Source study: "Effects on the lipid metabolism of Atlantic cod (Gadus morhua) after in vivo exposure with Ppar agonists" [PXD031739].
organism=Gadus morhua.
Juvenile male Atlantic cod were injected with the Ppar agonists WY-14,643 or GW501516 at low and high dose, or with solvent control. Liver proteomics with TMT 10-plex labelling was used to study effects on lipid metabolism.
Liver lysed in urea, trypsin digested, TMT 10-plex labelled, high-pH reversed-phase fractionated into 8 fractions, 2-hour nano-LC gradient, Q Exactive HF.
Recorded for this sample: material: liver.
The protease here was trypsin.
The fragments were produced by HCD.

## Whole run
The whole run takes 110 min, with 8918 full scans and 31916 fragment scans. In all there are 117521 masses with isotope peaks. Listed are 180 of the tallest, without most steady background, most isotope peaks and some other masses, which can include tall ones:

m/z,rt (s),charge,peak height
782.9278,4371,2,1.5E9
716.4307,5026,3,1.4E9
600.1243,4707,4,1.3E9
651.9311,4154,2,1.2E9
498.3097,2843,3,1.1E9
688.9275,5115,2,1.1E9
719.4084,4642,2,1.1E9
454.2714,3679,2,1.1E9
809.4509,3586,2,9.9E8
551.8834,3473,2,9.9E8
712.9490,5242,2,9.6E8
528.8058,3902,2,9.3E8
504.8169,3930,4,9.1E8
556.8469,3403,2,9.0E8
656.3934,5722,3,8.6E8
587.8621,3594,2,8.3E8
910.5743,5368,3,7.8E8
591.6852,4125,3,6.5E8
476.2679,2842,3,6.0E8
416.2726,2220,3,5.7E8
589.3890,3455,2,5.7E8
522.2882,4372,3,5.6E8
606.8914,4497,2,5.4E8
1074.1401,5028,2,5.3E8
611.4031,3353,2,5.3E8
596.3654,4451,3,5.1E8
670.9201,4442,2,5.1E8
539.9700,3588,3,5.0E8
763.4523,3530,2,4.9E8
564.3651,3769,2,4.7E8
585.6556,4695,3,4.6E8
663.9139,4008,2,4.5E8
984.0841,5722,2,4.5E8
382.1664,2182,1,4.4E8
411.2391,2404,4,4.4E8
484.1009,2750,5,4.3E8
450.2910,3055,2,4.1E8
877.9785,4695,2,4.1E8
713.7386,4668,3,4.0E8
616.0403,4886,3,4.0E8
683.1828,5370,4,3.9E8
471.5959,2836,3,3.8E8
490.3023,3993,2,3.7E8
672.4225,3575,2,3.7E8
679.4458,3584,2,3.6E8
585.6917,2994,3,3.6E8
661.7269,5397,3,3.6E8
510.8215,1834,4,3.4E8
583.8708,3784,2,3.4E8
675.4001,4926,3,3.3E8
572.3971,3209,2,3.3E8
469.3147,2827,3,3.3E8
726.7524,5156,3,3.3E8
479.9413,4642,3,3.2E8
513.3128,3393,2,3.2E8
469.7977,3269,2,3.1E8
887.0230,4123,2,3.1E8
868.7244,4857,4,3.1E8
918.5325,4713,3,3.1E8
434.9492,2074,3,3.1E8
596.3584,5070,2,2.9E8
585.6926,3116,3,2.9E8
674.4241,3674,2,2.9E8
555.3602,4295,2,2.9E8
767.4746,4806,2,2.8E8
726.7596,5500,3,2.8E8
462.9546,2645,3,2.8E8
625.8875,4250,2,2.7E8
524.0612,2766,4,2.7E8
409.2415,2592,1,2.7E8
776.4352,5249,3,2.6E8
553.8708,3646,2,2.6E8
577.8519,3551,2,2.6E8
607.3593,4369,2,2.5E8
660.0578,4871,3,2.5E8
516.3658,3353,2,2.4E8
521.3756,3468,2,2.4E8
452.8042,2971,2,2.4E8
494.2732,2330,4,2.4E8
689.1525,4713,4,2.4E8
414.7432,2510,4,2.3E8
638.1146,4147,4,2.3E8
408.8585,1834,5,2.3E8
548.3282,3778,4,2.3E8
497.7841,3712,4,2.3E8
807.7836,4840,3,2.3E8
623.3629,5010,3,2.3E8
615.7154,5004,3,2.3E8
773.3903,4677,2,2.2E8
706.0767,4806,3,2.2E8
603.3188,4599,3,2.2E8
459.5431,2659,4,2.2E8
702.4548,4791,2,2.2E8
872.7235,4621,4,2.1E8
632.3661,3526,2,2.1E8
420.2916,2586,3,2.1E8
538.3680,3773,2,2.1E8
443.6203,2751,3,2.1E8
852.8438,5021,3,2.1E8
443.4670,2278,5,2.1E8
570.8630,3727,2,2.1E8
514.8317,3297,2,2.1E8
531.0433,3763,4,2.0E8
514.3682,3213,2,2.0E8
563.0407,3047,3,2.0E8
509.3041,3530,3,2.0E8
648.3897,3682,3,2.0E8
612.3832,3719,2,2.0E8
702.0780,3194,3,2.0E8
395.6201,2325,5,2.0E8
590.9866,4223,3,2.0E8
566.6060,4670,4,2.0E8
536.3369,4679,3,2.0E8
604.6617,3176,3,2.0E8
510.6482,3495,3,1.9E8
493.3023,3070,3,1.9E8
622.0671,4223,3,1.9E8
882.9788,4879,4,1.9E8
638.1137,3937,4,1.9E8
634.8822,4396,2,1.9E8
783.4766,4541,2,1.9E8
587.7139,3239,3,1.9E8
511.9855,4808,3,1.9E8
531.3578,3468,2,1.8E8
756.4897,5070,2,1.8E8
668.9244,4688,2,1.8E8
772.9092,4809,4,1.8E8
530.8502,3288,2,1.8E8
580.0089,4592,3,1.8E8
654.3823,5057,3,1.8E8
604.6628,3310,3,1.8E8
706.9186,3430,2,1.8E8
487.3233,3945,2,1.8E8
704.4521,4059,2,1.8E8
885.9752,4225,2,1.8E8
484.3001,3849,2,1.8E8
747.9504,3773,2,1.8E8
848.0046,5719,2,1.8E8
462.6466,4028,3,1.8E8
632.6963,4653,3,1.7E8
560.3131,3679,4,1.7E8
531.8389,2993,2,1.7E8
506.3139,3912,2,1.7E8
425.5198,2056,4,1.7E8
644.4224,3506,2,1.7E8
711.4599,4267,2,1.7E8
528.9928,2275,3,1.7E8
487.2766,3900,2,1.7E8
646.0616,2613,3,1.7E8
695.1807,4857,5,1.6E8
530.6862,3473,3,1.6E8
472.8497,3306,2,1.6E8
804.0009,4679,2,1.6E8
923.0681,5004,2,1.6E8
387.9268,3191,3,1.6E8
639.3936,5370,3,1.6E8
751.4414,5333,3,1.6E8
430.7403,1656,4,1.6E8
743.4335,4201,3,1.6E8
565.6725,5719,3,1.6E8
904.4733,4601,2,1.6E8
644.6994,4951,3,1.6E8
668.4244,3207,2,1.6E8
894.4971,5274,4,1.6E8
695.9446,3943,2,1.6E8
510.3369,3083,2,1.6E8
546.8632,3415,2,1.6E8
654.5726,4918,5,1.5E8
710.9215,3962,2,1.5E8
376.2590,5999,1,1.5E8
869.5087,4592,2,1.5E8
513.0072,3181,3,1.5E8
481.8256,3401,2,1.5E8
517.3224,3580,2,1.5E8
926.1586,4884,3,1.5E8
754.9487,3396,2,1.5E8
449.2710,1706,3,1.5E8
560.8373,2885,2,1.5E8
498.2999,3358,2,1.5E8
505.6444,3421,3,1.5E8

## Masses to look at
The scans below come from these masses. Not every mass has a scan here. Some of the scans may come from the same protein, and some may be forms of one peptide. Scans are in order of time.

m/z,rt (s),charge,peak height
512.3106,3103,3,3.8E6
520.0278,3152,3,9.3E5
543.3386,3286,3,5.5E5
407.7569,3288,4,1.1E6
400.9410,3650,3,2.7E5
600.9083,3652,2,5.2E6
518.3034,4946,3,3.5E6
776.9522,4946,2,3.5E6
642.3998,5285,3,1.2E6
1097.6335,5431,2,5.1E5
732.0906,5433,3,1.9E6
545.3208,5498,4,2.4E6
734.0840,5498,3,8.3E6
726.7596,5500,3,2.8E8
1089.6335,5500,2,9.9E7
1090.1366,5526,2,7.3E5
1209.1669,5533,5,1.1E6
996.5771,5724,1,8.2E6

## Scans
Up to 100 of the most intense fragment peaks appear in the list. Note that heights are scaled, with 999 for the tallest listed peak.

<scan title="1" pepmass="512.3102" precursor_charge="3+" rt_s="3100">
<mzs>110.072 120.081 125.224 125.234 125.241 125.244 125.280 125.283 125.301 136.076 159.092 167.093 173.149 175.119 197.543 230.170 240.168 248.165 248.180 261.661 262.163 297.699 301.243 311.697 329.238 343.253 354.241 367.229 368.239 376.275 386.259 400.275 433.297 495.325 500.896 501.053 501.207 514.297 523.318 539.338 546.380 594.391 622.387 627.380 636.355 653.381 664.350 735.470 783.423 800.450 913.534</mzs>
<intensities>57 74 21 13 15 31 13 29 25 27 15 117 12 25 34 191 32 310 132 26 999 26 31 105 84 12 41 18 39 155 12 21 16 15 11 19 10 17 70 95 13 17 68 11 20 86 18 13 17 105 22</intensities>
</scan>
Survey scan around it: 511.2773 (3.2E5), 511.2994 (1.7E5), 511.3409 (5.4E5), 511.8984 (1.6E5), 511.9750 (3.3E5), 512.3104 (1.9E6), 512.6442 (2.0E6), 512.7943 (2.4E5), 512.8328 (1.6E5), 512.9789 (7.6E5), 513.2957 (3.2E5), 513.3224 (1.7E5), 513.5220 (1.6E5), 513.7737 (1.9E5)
Identified fragments: 376.275 y1 +K[TMT6plex], 539.338 y2 +Y, 653.381 y3 +N, 800.450 y4 +F, 913.534 y5 +I, 329.238 b1 +[TMT6plex]-V, 523.318 b2 +H[Carbamidomethyl], 262.163 b2^2+, 622.387 b3 +V, 311.697 b3^2+, 735.470 b4 +I, 368.239 b4^2+, 261.661 y2-NH3^2+, 636.355 y3-NH3, 783.423 y4-NH3, 301.243 a1, 495.325 a2, 594.391 a3, 110.072 Imm-H, 120.081 Imm-F, 136.076 Imm-Y, 230.170 tag ion
First choice: [TMT6plex]-VH[Carbamidomethyl]VIFNYK[TMT6plex], 75%; something else, 25%
From: Calreticulin (A0A8C5F686), if the peptide is right

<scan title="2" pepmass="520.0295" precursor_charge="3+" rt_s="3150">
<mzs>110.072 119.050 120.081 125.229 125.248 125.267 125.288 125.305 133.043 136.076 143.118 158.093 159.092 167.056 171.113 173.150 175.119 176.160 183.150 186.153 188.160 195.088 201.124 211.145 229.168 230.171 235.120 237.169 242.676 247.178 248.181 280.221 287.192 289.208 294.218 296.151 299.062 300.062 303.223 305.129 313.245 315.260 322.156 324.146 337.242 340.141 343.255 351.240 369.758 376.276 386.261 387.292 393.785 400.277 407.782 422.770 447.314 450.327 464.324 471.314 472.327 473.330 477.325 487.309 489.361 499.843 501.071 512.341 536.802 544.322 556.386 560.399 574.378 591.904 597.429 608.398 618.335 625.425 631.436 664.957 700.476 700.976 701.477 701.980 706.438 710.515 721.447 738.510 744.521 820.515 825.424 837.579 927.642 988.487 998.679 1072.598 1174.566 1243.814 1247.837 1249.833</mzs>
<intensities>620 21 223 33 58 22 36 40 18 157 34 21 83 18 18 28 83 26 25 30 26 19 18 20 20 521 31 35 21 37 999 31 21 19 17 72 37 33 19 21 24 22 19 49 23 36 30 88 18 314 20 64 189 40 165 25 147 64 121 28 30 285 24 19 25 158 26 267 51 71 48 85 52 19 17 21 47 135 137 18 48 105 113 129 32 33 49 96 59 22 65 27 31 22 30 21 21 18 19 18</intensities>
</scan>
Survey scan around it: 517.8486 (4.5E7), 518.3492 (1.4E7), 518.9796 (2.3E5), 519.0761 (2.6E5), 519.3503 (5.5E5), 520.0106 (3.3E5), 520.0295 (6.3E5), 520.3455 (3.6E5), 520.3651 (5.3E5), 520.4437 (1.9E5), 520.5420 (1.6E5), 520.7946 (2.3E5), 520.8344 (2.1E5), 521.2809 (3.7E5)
Identified fragments: 376.276 y1 +K[TMT6plex], 447.314 y2 +A, 560.399 y3 +I, 631.436 y4 +A, 744.521 y5 +L, 294.218 b1^2+ +[TMT6plex]-K[TMT6plex], 701.477 b2 +N, 351.240 b2^2+, 407.782 b3^2+ +L, 927.642 b4 +L, 464.324 b4^2+, 998.679 b5 +A, 499.843 b5^2+, 556.386 b6^2+ +I, 591.904 b7^2+ +A, 230.171 tag ion
First choice: [TMT6plex]-K[TMT6plex]NLLAIAK[TMT6plex], 99%
From: Vesicle amine transport 1 (VAT1, A0A8C5F9Y1)

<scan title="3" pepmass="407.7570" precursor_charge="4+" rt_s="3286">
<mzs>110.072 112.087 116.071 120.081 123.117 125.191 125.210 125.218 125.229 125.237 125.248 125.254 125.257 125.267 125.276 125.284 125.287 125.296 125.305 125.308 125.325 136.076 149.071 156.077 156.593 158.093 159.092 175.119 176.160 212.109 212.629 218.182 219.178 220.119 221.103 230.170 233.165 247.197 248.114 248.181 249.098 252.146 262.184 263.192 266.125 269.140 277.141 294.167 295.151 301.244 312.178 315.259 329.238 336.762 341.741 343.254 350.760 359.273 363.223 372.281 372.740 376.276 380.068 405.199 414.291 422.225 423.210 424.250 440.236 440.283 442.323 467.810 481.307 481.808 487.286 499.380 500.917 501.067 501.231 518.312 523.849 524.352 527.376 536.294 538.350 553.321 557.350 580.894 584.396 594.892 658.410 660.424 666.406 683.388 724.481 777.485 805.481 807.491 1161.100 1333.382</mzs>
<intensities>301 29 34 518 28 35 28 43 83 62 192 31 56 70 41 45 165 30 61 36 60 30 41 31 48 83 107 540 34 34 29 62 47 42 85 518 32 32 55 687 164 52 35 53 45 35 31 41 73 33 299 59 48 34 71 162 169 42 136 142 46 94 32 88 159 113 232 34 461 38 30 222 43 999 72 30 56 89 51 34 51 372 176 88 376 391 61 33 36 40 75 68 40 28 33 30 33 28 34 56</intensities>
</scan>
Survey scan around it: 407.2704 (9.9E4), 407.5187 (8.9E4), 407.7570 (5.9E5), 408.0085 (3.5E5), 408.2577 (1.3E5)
Identified fragments: 175.119 y1 +R, 312.178 y2 +H, 156.593 y2^2+, 440.236 y3 +Q, 553.321 y4 +L, 666.406 y5 +L, 343.254 b1 +[TMT6plex]-L, 350.760 b2^2+ +K[TMT6plex], 481.808 b4^2+ +DF, 538.350 b5^2+ +L, 594.892 b6^2+ +L, 158.093 y1-NH3, 294.167 y2-H2O, 295.151 y2-NH3, 422.225 y3-H2O, 423.210 y3-NH3, 212.109 y3-NH3^2+, 536.294 y4-NH3, 315.259 a1, 266.125 int QH, 110.072 Imm-H, 112.087 Imm-R-NH3, 120.081 Imm-F, 230.170 tag ion
First choice: [TMT6plex]-LK[TMT6plex]DFLLQHR, 99%
From: Syntaxin 18 (STX18, A0A8C5ARU2)

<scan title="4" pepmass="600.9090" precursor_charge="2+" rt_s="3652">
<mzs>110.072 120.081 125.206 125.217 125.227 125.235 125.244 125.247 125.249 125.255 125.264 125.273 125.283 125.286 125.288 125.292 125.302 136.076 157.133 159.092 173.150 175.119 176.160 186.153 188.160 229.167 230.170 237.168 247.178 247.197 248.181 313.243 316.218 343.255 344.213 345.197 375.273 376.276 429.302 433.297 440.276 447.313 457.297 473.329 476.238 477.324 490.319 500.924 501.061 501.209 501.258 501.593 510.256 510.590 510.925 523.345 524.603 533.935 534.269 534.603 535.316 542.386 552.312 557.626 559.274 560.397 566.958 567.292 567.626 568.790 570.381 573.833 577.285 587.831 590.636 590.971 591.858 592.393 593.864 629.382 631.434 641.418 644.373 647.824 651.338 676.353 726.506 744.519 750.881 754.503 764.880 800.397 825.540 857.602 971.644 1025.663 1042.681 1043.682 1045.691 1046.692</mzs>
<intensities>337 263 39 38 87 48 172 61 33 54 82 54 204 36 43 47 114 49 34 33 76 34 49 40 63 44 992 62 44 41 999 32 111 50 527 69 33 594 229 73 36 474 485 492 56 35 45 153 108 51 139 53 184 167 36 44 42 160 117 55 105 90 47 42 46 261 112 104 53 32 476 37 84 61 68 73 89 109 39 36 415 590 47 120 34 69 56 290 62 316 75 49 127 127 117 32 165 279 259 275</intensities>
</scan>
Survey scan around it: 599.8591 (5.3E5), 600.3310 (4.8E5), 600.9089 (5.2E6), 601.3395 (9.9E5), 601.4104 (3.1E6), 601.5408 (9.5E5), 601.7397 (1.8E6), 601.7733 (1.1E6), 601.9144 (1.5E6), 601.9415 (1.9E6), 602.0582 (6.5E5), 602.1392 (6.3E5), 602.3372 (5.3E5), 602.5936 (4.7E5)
Relative to scan 2, this peptide measures about 357.26 Da lighter. Recurring here: that scan's y1, y2, y3, y4 and y5. Moved by the same mass: that scan's b2 to 344.213 (b1 here), b4 to 570.381 (b3 here), b5 to 641.418 (b4 here).
Identified fragments: 376.276 y1 +K[TMT6plex], 447.313 y2 +A, 560.397 y3 +I, 631.434 y4 +A, 316.218 y4^2+, 744.519 y5 +L, 857.602 y6 +L, 429.302 y6^2+, 344.213 b1 +[TMT6plex]-N, 457.297 b2 +L, 570.381 b3 +L, 641.418 b4 +A, 754.503 b5 +I, 825.540 b6 +A, 542.386 a3, 726.506 a5, 592.393 p-NH3^2+, 230.170 tag ion
First choice: [TMT6plex]-NLLAIAK[TMT6plex], 99%
From: Vesicle amine transport 1 (VAT1, A0A8C5F9Y1)

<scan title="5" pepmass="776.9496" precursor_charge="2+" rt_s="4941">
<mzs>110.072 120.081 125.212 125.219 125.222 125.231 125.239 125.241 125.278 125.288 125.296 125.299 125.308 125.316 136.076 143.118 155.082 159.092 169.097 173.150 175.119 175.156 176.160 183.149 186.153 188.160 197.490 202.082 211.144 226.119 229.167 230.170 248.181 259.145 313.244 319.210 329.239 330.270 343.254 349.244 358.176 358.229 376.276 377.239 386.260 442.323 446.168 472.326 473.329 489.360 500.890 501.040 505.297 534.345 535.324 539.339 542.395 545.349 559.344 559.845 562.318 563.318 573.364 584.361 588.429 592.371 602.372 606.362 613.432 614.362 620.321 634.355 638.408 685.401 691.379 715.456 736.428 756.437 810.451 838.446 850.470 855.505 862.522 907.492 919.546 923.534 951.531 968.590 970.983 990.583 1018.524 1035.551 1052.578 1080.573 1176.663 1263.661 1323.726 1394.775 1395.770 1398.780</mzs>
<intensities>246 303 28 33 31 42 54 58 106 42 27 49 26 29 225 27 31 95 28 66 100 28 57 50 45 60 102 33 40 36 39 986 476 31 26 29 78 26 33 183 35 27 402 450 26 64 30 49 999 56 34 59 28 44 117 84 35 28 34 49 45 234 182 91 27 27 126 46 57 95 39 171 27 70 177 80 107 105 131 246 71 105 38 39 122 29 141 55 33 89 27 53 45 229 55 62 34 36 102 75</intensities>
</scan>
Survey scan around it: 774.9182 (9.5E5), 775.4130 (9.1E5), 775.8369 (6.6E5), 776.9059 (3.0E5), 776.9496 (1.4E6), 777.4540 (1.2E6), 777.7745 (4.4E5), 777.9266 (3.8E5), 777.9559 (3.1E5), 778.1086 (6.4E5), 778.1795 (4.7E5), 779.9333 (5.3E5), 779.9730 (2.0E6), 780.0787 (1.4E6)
Identified fragments: 376.276 y1 +K[TMT6plex], 473.329 y2 +P, 602.372 y3 +E, 715.456 y4 +L, 358.229 y4^2+, 862.522 y5 +F, 919.546 y6 +G, 990.583 y7 +A, 1176.663 y8 +W, 377.239 b1 +[TMT6plex]-F, 563.318 b2 +W, 634.355 b3 +A, 691.379 b4 +G, 838.446 b5 +F, 951.531 b6 +L, 1080.573 b7 +E, 584.361 y3-H2O, 349.244 a1, 535.324 a2, 606.362 a3, 810.451 a5, 923.534 a6, 1052.578 a7, 120.081 Imm-F, 159.092 Imm-W, 230.170 tag ion
First choice: [TMT6plex]-FWAGFLEPK[TMT6plex], 99%
From: NADH dehydrogenase [ubiquinone] 1 beta subcomplex subunit 6 (ndufb6, A0A8C5FKH0)

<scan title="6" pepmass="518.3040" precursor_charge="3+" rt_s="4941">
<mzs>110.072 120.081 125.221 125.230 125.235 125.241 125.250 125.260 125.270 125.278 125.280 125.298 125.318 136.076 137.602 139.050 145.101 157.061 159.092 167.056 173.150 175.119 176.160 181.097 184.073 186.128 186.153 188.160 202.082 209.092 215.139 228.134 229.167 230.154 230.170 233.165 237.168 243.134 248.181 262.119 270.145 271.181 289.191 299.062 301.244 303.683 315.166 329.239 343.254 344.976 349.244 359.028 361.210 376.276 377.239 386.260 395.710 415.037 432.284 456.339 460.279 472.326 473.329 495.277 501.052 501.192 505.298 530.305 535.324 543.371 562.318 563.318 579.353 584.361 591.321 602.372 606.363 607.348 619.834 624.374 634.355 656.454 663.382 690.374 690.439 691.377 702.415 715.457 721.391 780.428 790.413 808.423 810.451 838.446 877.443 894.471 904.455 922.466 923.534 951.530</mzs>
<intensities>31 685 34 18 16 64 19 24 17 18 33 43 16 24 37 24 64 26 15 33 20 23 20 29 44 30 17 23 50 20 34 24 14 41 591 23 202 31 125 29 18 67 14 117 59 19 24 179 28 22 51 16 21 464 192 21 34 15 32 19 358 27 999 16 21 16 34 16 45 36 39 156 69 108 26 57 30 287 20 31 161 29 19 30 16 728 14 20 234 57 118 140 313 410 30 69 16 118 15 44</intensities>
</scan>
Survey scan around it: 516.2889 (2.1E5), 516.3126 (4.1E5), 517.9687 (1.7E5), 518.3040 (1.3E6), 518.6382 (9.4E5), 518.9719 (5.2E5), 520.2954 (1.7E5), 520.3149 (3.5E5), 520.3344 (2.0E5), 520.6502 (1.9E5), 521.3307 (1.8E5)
The same neutral mass as scan 5, in a different charge state and at about the same time. The peaks in common include that scan's b3, b4, b5, b6, y1, y2, y3 and y4.
Identified fragments: 376.276 y1 +K[TMT6plex], 473.329 y2 +P, 237.168 y2^2+, 602.372 y3 +E, 715.457 y4 +L, 460.279 y6^2+ +GF, 377.239 b1 +[TMT6plex]-F, 563.318 b2 +W, 634.355 b3 +A, 691.377 b4 +G, 838.446 b5 +F, 951.530 b6 +L, 584.361 y3-H2O, 349.244 a1, 535.324 a2, 606.363 a3, 663.382 a4, 810.451 a5, 923.534 a6, 215.139 int LE-CO, 243.134 int LE, 120.081 Imm-F, 159.092 Imm-W, 230.170 tag ion
First choice: [TMT6plex]-FWAGFLEPK[TMT6plex], 99%
From: NADH dehydrogenase [ubiquinone] 1 beta subcomplex subunit 6 (ndufb6, A0A8C5FKH0)

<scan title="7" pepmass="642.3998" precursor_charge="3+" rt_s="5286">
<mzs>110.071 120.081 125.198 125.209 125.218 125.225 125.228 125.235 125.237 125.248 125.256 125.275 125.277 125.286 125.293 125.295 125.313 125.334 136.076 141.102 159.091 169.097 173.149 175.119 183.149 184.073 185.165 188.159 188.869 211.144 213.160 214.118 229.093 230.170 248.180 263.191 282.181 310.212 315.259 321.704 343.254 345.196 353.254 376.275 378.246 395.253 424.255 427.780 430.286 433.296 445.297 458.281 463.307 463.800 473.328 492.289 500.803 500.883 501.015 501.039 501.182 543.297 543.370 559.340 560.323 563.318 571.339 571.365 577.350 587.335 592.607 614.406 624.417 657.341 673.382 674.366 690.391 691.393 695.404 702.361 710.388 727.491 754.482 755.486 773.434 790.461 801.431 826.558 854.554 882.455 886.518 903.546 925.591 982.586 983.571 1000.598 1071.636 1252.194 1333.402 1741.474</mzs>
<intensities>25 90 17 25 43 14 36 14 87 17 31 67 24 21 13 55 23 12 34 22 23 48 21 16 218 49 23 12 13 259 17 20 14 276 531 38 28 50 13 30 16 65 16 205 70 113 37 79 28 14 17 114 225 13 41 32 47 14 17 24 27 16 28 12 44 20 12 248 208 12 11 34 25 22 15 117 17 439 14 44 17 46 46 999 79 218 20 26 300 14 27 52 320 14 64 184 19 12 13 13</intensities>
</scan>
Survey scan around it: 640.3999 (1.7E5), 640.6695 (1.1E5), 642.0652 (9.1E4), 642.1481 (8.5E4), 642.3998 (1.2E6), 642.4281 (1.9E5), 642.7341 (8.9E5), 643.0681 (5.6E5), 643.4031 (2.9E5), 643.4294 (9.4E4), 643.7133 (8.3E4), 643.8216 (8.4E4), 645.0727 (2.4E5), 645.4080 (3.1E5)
Identified fragments: 376.275 y1 +K[TMT6plex], 463.307 y2 +S, 577.350 y3 +N, 691.393 y4 +N, 790.461 y5 +V, 903.546 y6 +L, 1000.598 y7 +P, 500.803 y7^2+, 1071.636 y8 +A, 345.196 b1 +[TMT6plex]-D, 458.281 b2 +L, 571.365 b3 +L, 755.486 b5 +AL, 854.554 b6 +V, 925.591 b7 +A, 445.297 y2-H2O, 559.340 y3-H2O, 560.323 y3-NH3, 673.382 y4-H2O, 674.366 y4-NH3, 773.434 y5-NH3, 886.518 y6-NH3, 982.586 y7-H2O, 983.571 y7-NH3, 492.289 y7-NH3^2+, 430.286 a2, 543.370 a3, 727.491 a5, 826.558 a6, 141.102 int AP-CO, 169.097 int AP, 183.149 int PL-CO, 185.165 int LV-CO, 211.144 int PL, 213.160 int LV, 214.118 int VN, 229.093 int NN, 282.181 int APL, 310.212 int PLV, 424.255 int PLVN, 230.170 tag ion
First choice: [TMT6plex]-DLLALVAPLVNNSK[TMT6plex], 99%
From: CWF19-like protein 1 (cwf19l1, A0A8C5BME1)

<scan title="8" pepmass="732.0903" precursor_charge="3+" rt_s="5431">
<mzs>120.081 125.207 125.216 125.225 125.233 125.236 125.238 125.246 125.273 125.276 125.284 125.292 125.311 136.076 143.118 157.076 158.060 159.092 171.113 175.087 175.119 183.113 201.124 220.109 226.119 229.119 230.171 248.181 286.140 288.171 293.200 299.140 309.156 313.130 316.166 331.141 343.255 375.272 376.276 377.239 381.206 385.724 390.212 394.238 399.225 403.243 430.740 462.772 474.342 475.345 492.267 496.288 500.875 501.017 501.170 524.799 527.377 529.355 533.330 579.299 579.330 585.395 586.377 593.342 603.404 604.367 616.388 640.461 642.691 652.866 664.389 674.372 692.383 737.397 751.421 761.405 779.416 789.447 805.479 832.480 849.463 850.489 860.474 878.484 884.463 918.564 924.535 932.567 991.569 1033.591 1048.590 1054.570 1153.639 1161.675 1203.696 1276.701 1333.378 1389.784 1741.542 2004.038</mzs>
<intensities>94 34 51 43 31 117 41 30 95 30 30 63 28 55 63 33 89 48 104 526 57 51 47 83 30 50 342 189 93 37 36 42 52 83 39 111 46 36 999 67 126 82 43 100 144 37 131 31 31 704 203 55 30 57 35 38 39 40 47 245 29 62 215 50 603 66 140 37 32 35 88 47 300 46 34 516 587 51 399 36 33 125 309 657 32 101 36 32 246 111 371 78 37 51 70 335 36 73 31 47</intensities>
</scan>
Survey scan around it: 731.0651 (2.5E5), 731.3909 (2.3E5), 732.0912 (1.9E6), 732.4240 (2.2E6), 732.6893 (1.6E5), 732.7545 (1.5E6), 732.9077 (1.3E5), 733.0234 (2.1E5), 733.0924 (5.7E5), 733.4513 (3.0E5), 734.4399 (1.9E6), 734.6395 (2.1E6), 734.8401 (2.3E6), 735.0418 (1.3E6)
Identified fragments: 376.276 y1 +K[TMT6plex], 475.345 y2 +V, 603.404 y3 +Q, 805.479 y4 +W[Oxidation], 403.243 y4^2+, 918.564 y5 +L, 1033.591 y6 +D, 1203.696 y8 +GL, 377.239 b1 +[TMT6plex]-F, 492.267 b2 +D, 579.299 b3 +S, 692.383 b4 +I, 779.416 b5 +S, 878.484 b6 +V, 991.569 b7 +L, 1048.590 b8 +G, 1161.675 b9 +L, 1276.701 b10 +D, 1389.784 b11 +L, 585.395 y3-H2O, 586.377 y3-NH3, 593.342 y8-H2O^2+, 674.372 b4-H2O, 761.405 b5-H2O, 860.474 b6-H2O, 664.389 a4, 751.421 a5, 850.489 a6, 143.118 int LG-CO, 171.113 int LG, 183.113 int SI-H2O, 201.124 int SI, 229.119 int LD, 286.140 int GLD, 288.171 int LW[Oxidation]-CO, 316.166 int LW[Oxidation], 331.141 int W[Oxidation]Q, 399.225 int LGLD, 120.081 Imm-F, 159.092 Imm-W, 230.171 tag ion
First choice: [TMT6plex]-FDSISVLGLDLW[Oxidation]QVK[TMT6plex], 90%
From: Calreticulin (A0A8C5F686)

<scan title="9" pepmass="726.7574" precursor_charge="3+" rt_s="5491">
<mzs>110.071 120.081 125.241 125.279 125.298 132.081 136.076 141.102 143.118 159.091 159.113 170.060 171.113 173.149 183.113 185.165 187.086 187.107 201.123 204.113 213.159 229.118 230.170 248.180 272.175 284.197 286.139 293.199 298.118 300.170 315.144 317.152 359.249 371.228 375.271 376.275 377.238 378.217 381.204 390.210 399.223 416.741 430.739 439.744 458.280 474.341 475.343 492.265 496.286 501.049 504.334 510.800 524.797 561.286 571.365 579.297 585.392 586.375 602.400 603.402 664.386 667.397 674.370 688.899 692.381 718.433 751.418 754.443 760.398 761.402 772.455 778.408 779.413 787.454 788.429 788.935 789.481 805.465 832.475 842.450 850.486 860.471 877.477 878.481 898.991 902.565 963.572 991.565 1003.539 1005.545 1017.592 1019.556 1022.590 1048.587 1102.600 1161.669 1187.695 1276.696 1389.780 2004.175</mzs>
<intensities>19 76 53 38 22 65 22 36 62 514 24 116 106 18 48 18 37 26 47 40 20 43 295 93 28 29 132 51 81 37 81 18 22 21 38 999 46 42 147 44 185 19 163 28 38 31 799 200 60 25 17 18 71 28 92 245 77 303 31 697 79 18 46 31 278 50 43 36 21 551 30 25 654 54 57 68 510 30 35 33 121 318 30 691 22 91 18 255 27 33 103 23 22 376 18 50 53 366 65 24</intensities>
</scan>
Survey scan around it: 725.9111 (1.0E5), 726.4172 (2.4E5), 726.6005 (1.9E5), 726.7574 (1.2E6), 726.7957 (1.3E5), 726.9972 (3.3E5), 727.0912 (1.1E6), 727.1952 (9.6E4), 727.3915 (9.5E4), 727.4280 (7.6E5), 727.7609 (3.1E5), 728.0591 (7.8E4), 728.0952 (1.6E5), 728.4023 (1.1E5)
Relative to scan 8, this peptide measures about 16.00 Da lighter. The peaks in common include scan 8's b7, b8, b9, b10, b11, y1, y2 and y3. Shifted by that mass: that scan's y4 to 789.481, y5 to 902.565, y6 to 1017.592, y8 to 1187.695.
Identified fragments: 376.275 y1 +K[TMT6plex], 475.343 y2 +V, 603.402 y3 +Q, 789.481 y4 +W, 902.565 y5 +L, 1017.592 y6 +D, 1187.695 y8 +GL, 377.238 b1 +[TMT6plex]-F, 492.265 b2 +D, 579.297 b3 +S, 692.381 b4 +I, 779.413 b5 +S, 878.481 b6 +V, 991.565 b7 +L, 1048.587 b8 +G, 1161.669 b9 +L, 1276.696 b10 +D, 1389.780 b11 +L, 359.249 y1-NH3, 585.392 y3-H2O, 586.375 y3-NH3, 772.455 y4-NH3, 561.286 b3-H2O, 674.370 b4-H2O, 761.402 b5-H2O, 860.471 b6-H2O, 664.386 a4, 751.418 a5, 850.486 a6, 963.572 a7, 143.118 int LG-CO, 159.113 int SV-CO, 171.113 int LG, 183.113 int SI-H2O, 185.165 int VL-CO, 187.107 int SV, 201.123 int SI, 213.159 int VL, 229.118 int LD, 272.175 int LW-CO, 284.197 int LGL, 286.139 int GLD, 300.170 int LW, 315.144 int WQ, 399.223 int LGLD, 120.081 Imm-F, 159.091 Imm-W, 230.170 tag ion
First choice: [TMT6plex]-FDSISVLGLDLWQVK[TMT6plex], 99%
From: Calreticulin (A0A8C5F686)

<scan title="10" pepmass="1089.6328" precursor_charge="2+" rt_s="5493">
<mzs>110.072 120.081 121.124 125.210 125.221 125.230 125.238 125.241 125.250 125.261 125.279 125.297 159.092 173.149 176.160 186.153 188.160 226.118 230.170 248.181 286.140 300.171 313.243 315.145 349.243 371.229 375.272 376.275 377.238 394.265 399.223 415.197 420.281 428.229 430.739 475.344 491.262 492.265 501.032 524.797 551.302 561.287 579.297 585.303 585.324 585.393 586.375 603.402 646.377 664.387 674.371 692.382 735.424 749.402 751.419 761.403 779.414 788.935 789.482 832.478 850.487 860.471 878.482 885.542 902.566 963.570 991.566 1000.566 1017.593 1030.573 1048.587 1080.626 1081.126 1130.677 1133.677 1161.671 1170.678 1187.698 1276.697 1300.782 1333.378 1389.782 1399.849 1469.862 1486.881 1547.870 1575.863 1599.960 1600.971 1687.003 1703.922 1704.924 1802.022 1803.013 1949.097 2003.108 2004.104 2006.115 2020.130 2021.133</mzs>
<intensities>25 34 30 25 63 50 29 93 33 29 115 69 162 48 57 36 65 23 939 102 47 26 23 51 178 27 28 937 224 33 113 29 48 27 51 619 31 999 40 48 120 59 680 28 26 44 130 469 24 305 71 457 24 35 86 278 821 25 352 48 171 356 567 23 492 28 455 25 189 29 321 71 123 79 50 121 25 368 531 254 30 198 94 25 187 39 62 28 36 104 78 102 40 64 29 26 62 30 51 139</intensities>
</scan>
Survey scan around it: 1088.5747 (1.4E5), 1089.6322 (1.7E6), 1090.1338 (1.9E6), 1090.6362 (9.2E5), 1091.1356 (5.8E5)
The same neutral mass as scan 9, at another charge and at about the same time. The peaks in common include that scan's b11, y1, y2, y3, y4, y5, y6 and y8.
Identified fragments: 376.275 y1 +K[TMT6plex], 475.344 y2 +V, 603.402 y3 +Q, 789.482 y4 +W, 902.566 y5 +L, 1017.593 y6 +D, 1130.677 y7 +L, 1187.698 y8 +G, 1300.782 y9 +L, 1399.849 y10 +V, 1486.881 y11 +S, 1599.960 y12 +I, 1687.003 y13 +S, 1802.022 y14 +D, 377.238 b1 +[TMT6plex]-F, 492.265 b2 +D, 579.297 b3 +S, 692.382 b4 +I, 779.414 b5 +S, 878.482 b6 +V, 991.566 b7 +L, 1048.587 b8 +G, 1161.671 b9 +L, 1276.697 b10 +D, 1389.782 b11 +L, 1575.863 b12 +W, 1703.922 b13 +Q, 585.393 y3-H2O, 586.375 y3-NH3, 885.542 y5-NH3, 1000.566 y6-NH3, 1170.678 y8-NH3, 1469.862 y11-NH3, 735.424 y11-NH3^2+, 561.287 b3-H2O, 674.371 b4-H2O, 761.403 b5-H2O, 860.471 b6-H2O, 1030.573 b8-H2O, 349.243 a1, 551.302 a3, 664.387 a4, 751.419 a5, 850.487 a6, 963.570 a7, 1133.677 a9, 1547.870 a12, 1080.626 p-H2O^2+, 1081.126 p-NH3^2+, 286.140 int GLD, 300.171 int LW, 315.145 int WQ, 399.223 int LGLD, 415.197 int DLW, 428.229 int LWQ, 120.081 Imm-F, 159.092 Imm-W, 230.170 tag ion, 1600.971 y12 isotope, 1704.924 b13 isotope, 1803.013 y14 isotope
First choice: [TMT6plex]-FDSISVLGLDLWQVK[TMT6plex], 99%
From: Calreticulin (A0A8C5F686)

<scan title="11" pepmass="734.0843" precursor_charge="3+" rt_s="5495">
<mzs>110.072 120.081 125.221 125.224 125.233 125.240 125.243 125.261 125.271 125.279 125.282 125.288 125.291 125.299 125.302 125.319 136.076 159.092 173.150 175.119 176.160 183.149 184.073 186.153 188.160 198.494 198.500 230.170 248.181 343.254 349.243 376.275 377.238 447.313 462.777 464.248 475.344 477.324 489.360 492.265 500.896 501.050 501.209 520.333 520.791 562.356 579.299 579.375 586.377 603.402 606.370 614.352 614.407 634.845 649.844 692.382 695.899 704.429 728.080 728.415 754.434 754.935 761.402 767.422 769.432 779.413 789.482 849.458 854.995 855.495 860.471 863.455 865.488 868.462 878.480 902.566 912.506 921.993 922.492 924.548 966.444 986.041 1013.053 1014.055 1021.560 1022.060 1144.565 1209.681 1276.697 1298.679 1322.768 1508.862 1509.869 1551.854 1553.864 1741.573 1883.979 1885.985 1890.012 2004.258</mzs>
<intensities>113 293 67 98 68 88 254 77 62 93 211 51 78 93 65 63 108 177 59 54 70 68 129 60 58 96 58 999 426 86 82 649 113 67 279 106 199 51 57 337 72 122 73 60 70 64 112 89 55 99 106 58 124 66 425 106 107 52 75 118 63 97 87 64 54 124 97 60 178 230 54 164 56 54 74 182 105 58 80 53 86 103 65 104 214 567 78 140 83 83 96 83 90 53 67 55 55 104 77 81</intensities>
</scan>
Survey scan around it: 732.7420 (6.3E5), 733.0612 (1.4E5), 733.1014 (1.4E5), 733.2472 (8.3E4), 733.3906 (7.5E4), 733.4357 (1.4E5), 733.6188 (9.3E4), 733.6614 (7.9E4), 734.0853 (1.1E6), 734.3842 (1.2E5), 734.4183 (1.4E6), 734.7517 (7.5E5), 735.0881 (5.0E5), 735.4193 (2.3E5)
Relative to scan 10, the neutral mass is about 21.98 Da heavier. Recurring here: scan 10's b4, b5, b6, y1, y2, y3, y4 and y5. Shifted by that mass: that scan's b10 to 1298.679, y8 to 1209.681, y9 to 1322.768, y11 to 1508.862.
Identified fragments: 376.275 y1 +K[TMT6plex], 475.344 y2 +V, 603.402 y3 +Q, 789.482 y4 +W, 902.566 y5 +L, 1209.681 y8 +GLD[Cation:Na], 1322.768 y9 +L, 1508.862 y11 +SV, 754.935 y11^2+, 854.995 y13^2+ +SI, 912.506 y14^2+ +D, 377.238 b1 +[TMT6plex]-F, 492.265 b2 +D, 579.299 b3 +S, 692.382 b4 +I, 779.413 b5 +S, 878.480 b6 +V, 1298.679 b10, 586.377 y3-NH3, 1021.560 y6-H2O, 761.402 b5-H2O, 860.471 b6-H2O, 349.243 a1, 728.080 p-H2O^3+, 728.415 p-NH3^3+, 120.081 Imm-F, 159.092 Imm-W, 230.170 tag ion, 855.495 y13^2+ isotope, 1509.869 y11 isotope
First choice: [TMT6plex]-FDSISVLGLDLWQVK[TMT6plex] plus a sodium ion in place of a proton (+21.982 Da), site not determined, 90%
From: Calreticulin (A0A8C5F686)

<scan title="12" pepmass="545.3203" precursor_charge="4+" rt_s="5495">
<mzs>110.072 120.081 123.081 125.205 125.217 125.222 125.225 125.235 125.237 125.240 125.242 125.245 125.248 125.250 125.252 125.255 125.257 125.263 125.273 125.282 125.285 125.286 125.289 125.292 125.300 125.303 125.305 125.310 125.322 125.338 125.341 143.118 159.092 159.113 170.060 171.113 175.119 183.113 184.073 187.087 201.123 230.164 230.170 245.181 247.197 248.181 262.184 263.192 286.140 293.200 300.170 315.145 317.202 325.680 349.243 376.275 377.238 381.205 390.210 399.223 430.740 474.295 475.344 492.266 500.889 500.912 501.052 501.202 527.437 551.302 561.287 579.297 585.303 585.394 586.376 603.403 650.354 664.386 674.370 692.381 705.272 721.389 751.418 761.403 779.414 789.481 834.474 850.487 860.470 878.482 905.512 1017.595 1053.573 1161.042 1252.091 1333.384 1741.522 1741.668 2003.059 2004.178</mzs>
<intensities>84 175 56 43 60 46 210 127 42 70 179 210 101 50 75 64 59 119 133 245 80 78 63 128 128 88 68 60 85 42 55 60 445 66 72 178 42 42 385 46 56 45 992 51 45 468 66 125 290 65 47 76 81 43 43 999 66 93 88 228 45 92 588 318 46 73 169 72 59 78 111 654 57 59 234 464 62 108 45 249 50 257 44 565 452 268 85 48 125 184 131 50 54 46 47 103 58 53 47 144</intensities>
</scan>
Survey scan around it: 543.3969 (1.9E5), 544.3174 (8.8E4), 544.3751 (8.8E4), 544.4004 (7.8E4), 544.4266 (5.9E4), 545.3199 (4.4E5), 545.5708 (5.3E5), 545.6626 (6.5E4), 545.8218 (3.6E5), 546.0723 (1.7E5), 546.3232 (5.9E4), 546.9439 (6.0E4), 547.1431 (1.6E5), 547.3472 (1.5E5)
Same neutral mass as scan 10, in a different charge state and at about the same time. Recurring here: scan 10's b4, b5, b6, y1, y2, y3, y4 and y6.
Identified fragments: 376.275 y1 +K[TMT6plex], 475.344 y2 +V, 603.403 y3 +Q, 789.481 y4 +W, 1017.595 y6 +DL, 377.238 b1 +[TMT6plex]-F, 492.266 b2 +D, 579.297 b3 +S, 692.381 b4 +I, 779.414 b5 +S, 878.482 b6 +V, 585.394 y3-H2O, 586.376 y3-NH3, 561.287 b3-H2O, 674.370 b4-H2O, 761.403 b5-H2O, 860.470 b6-H2O, 349.243 a1, 551.302 a3, 664.386 a4, 751.418 a5, 850.487 a6, 143.118 int LG-CO, 171.113 int LG, 183.113 int SI-H2O, 201.123 int SI, 286.140 int GLD, 300.170 int LW, 315.145 int WQ, 399.223 int LGLD, 120.081 Imm-F, 159.092 Imm-W, 230.170 tag ion
First choice: [TMT6plex]-FDSISVLGLDLWQVK[TMT6plex], 99%
From: Calreticulin (A0A8C5F686)

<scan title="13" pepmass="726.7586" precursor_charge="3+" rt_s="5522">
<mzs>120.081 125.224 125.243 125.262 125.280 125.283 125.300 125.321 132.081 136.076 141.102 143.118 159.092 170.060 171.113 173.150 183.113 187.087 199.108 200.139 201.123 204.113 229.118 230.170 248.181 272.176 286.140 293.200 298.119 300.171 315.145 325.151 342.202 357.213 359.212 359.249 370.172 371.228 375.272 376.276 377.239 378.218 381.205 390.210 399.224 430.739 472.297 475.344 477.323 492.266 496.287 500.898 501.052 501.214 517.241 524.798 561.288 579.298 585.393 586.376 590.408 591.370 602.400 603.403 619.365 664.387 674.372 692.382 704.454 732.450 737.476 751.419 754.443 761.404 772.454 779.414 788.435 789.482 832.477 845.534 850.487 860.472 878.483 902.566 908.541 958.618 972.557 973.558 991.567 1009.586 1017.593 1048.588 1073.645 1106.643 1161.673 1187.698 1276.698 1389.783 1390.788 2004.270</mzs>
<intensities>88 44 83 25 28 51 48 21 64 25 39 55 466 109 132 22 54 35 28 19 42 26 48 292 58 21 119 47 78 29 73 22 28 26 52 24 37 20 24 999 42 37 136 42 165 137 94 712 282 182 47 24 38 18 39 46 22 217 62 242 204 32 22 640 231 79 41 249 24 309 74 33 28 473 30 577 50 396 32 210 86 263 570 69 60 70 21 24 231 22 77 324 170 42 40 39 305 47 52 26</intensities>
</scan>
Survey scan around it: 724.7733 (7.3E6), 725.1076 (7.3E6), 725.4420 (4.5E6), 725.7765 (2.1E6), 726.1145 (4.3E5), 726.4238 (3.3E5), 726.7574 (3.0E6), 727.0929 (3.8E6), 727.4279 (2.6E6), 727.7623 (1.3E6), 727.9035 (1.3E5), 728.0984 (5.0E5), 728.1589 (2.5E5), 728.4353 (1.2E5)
The same neutral mass as scan 12, at another charge and at about the same time. Recurring here: that scan's b4, b5, b6, y1, y2, y3, y4 and y6.
Identified fragments: 376.276 y1 +K[TMT6plex], 475.344 y2 +V, 603.403 y3 +Q, 789.482 y4 +W, 902.566 y5 +L, 1017.593 y6 +D, 1187.698 y8 +GL, 377.239 b1 +[TMT6plex]-F, 492.266 b2 +D, 579.298 b3 +S, 692.382 b4 +I, 779.414 b5 +S, 878.483 b6 +V, 991.567 b7 +L, 1048.588 b8 +G, 1161.673 b9 +L, 1276.698 b10 +D, 1389.783 b11 +L, 359.249 y1-NH3, 585.393 y3-H2O, 586.376 y3-NH3, 772.454 y4-NH3, 561.288 b3-H2O, 674.372 b4-H2O, 761.404 b5-H2O, 860.472 b6-H2O, 973.558 b7-H2O, 664.387 a4, 751.419 a5, 850.487 a6, 143.118 int LG-CO, 171.113 int LG, 183.113 int SI-H2O, 201.123 int SI, 229.118 int LD, 272.176 int LW-CO, 286.140 int GLD, 300.171 int LW, 315.145 int WQ, 342.202 int LDL, 357.213 int SVLG, 399.224 int LGLD, 120.081 Imm-F, 159.092 Imm-W, 230.170 tag ion, 1390.788 b11 isotope
First choice: [TMT6plex]-FDSISVLGLDLWQVK[TMT6plex], 99%
From: Calreticulin (A0A8C5F686)

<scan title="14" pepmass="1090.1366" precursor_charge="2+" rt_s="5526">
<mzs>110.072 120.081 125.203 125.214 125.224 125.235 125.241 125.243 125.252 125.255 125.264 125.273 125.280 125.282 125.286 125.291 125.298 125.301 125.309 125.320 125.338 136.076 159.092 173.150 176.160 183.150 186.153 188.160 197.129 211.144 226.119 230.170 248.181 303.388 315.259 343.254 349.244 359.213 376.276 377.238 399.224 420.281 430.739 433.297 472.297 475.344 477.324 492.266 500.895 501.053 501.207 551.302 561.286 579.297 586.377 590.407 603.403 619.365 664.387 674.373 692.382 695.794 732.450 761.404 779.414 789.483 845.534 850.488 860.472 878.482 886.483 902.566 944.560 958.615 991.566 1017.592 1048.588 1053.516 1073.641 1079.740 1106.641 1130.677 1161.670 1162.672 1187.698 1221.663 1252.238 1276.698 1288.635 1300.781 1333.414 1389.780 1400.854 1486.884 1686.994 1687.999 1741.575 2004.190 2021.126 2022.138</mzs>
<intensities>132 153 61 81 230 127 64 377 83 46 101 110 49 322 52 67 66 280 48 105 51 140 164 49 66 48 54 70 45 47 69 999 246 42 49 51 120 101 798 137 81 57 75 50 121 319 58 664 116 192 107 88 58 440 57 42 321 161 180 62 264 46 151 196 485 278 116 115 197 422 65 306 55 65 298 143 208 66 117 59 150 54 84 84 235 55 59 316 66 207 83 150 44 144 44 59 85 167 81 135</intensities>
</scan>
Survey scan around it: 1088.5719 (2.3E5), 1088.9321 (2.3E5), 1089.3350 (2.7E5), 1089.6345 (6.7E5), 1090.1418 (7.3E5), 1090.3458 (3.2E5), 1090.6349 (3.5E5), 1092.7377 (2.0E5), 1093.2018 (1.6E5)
Identified fragments: 376.276 y1 +K[TMT6plex], 475.344 y2 +V, 603.403 y3 +Q, 789.483 y4 +W, 902.566 y5 +L, 1017.592 y6 +D, 1130.677 y7 +L, 1187.698 y8 +G, 1300.781 y9 +L, 1486.884 y11 +SV, 1686.994 y13 +SI, 377.238 b1 +[TMT6plex]-F, 492.266 b2 +D, 579.297 b3 +S, 692.382 b4 +I, 779.414 b5 +S, 878.482 b6 +V, 991.566 b7 +L, 1048.588 b8 +G, 1161.670 b9 +L, 1276.698 b10 +D, 1389.780 b11 +L, 586.377 y3-NH3, 561.286 b3-H2O, 674.373 b4-H2O, 761.404 b5-H2O, 860.472 b6-H2O, 349.244 a1, 551.302 a3, 664.387 a4, 850.488 a6, 399.224 int LGLD, 120.081 Imm-F, 159.092 Imm-W, 230.170 tag ion, 1162.672 b9 isotope, 1687.999 y13 isotope
First choice: [TMT6plex]-FDSISVLGLDLWQVK[TMT6plex] picked at isotope +1, 99%
From: Calreticulin (A0A8C5F686)

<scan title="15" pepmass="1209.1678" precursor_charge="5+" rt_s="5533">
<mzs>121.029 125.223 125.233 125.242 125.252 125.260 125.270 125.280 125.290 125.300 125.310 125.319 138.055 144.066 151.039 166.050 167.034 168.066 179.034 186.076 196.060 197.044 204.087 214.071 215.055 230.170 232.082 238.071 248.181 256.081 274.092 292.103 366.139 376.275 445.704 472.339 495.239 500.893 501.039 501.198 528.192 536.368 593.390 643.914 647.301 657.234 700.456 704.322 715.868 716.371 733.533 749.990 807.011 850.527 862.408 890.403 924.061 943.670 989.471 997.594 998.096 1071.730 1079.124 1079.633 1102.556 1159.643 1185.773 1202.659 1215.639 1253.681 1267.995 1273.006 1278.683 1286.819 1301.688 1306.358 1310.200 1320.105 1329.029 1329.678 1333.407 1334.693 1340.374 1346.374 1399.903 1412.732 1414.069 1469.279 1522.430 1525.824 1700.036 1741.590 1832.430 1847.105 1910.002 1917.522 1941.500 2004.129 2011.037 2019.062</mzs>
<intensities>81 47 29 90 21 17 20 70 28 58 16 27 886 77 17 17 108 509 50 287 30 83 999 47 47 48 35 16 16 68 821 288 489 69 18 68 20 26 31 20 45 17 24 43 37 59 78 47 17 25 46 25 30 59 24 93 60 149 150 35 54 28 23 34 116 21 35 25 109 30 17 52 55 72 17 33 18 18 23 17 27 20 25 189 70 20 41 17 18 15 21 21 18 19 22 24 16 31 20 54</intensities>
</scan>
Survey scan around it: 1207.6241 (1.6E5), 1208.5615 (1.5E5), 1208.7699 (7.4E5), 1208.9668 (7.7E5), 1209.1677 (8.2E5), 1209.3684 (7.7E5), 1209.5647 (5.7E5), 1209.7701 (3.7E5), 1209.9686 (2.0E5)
Identified fragments: 376.275 y1 +K[TMT6plex], 733.533 y2 +K[TMT6plex], 943.670 y4 +PI, 472.339 y4^2+, 1071.730 y5 +Q, 536.368 y5^2+, 1185.773 y6 +N, 593.390 y6^2+, 1286.819 y7 +T, 643.914 y7^2+, 1399.903 y8 +L, 700.456 y8^2+, 749.990 y9^2+ +V, 807.011 y10^2+ +N, 1700.036 y11 +S, 850.527 y11^2+, 1847.105 y12 +F, 924.061 y12^2+, 997.594 y13^2+ +F, 1079.124 y14^2+ +Y, 1202.659 y16^2+ +SC[Carbamidomethyl], 1310.200 y18^2+ +NT, 647.301 b3 +[TMT6plex]-C[Carbamidomethyl]QE, 704.322 b4 +G, 890.403 b5 +W, 989.471 b6 +V, 1102.556 b7 +L, 1215.639 b8 +L, 1329.678 b9 +N, 1301.688 y18-NH3^2+, 862.408 a5, 138.055 oxonium HexNAc fragment, 144.066 oxonium HexNAc fragment, 168.066 oxonium HexNAc-2H2O, 186.076 oxonium HexNAc-H2O, 204.087 oxonium HexNAc, 274.092 oxonium NeuAc-H2O, 292.103 oxonium NeuAc, 366.139 oxonium HexHexNAc, 528.192 oxonium Hex2HexNAc, 657.234 oxonium HexHexNAcNeuAc, 1278.683 Y0^3+, 1346.374 Y1^3+, 1414.069 Y2^3+, 1917.522 Y0^2+, 2019.062 Y1^2+, 230.170 tag ion, 998.096 y13^2+ isotope, 1079.633 y14^2+ isotope
First choice: [TMT6plex]-C[Carbamidomethyl]QEGWVLLNTSC[Carbamidomethyl]YFFSNVLTNQPIK[TMT6plex]K[TMT6plex] with an N-glycan of about 2206 Da, composition not settled, taking the precursor as the M+2 isotope peak, 90%
From: C-type lectin domain-containing protein (A0A8C5AAH3)

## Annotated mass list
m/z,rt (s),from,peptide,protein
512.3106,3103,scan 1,[TMT6plex]-VH[Carbamidomethyl]VIFNYK[TMT6plex] (uncertain),"Calreticulin (A0A8C5F686), if the peptide is right"
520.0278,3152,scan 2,[TMT6plex]-K[TMT6plex]NLLAIAK[TMT6plex],VAT1
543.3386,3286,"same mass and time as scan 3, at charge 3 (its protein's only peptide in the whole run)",[TMT6plex]-LK[TMT6plex]DFLLQHR,STX18 (rests on one peptide)
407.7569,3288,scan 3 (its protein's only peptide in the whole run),[TMT6plex]-LK[TMT6plex]DFLLQHR,STX18 (rests on one peptide)
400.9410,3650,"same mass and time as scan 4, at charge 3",[TMT6plex]-NLLAIAK[TMT6plex],VAT1
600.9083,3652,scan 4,[TMT6plex]-NLLAIAK[TMT6plex],VAT1
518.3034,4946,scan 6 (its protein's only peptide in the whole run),[TMT6plex]-FWAGFLEPK[TMT6plex],ndufb6 (rests on one peptide)
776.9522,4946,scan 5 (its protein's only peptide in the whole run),[TMT6plex]-FWAGFLEPK[TMT6plex],ndufb6 (rests on one peptide)
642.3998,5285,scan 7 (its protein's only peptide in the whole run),[TMT6plex]-DLLALVAPLVNNSK[TMT6plex],cwf19l1 (rests on one peptide)
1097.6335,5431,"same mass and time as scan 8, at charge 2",[TMT6plex]-FDSISVLGLDLW[Oxidation]QVK[TMT6plex],Calreticulin (A0A8C5F686)
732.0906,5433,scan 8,[TMT6plex]-FDSISVLGLDLW[Oxidation]QVK[TMT6plex],Calreticulin (A0A8C5F686)
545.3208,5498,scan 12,[TMT6plex]-FDSISVLGLDLWQVK[TMT6plex],Calreticulin (A0A8C5F686)
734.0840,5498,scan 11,"[TMT6plex]-FDSISVLGLDLWQVK[TMT6plex] and a sodium ion in place of a proton (+21.982 Da), position not fixed by the fragments",Calreticulin (A0A8C5F686)
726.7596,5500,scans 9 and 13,[TMT6plex]-FDSISVLGLDLWQVK[TMT6plex],Calreticulin (A0A8C5F686)
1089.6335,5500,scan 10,[TMT6plex]-FDSISVLGLDLWQVK[TMT6plex],Calreticulin (A0A8C5F686)
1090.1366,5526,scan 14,[TMT6plex]-FDSISVLGLDLWQVK[TMT6plex] picked at isotope +1,Calreticulin (A0A8C5F686)
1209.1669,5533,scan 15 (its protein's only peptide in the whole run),"[TMT6plex]-C[Carbamidomethyl]QEGWVLLNTSC[Carbamidomethyl]YFFSNVLTNQPIK[TMT6plex]K[TMT6plex] carrying about 2206 Da of N-glycan of unsettled composition, taking the precursor as the M+2 isotope peak",C-type lectin domain-containing protein (A0A8C5AAH3) (rests on one peptide)
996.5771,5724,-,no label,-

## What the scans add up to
- Scans 2 and 4: 2 peptides of Vesicle amine transport 1 (VAT1, A0A8C5F9Y1). These scans cover residues 303-310 of its 437 residues.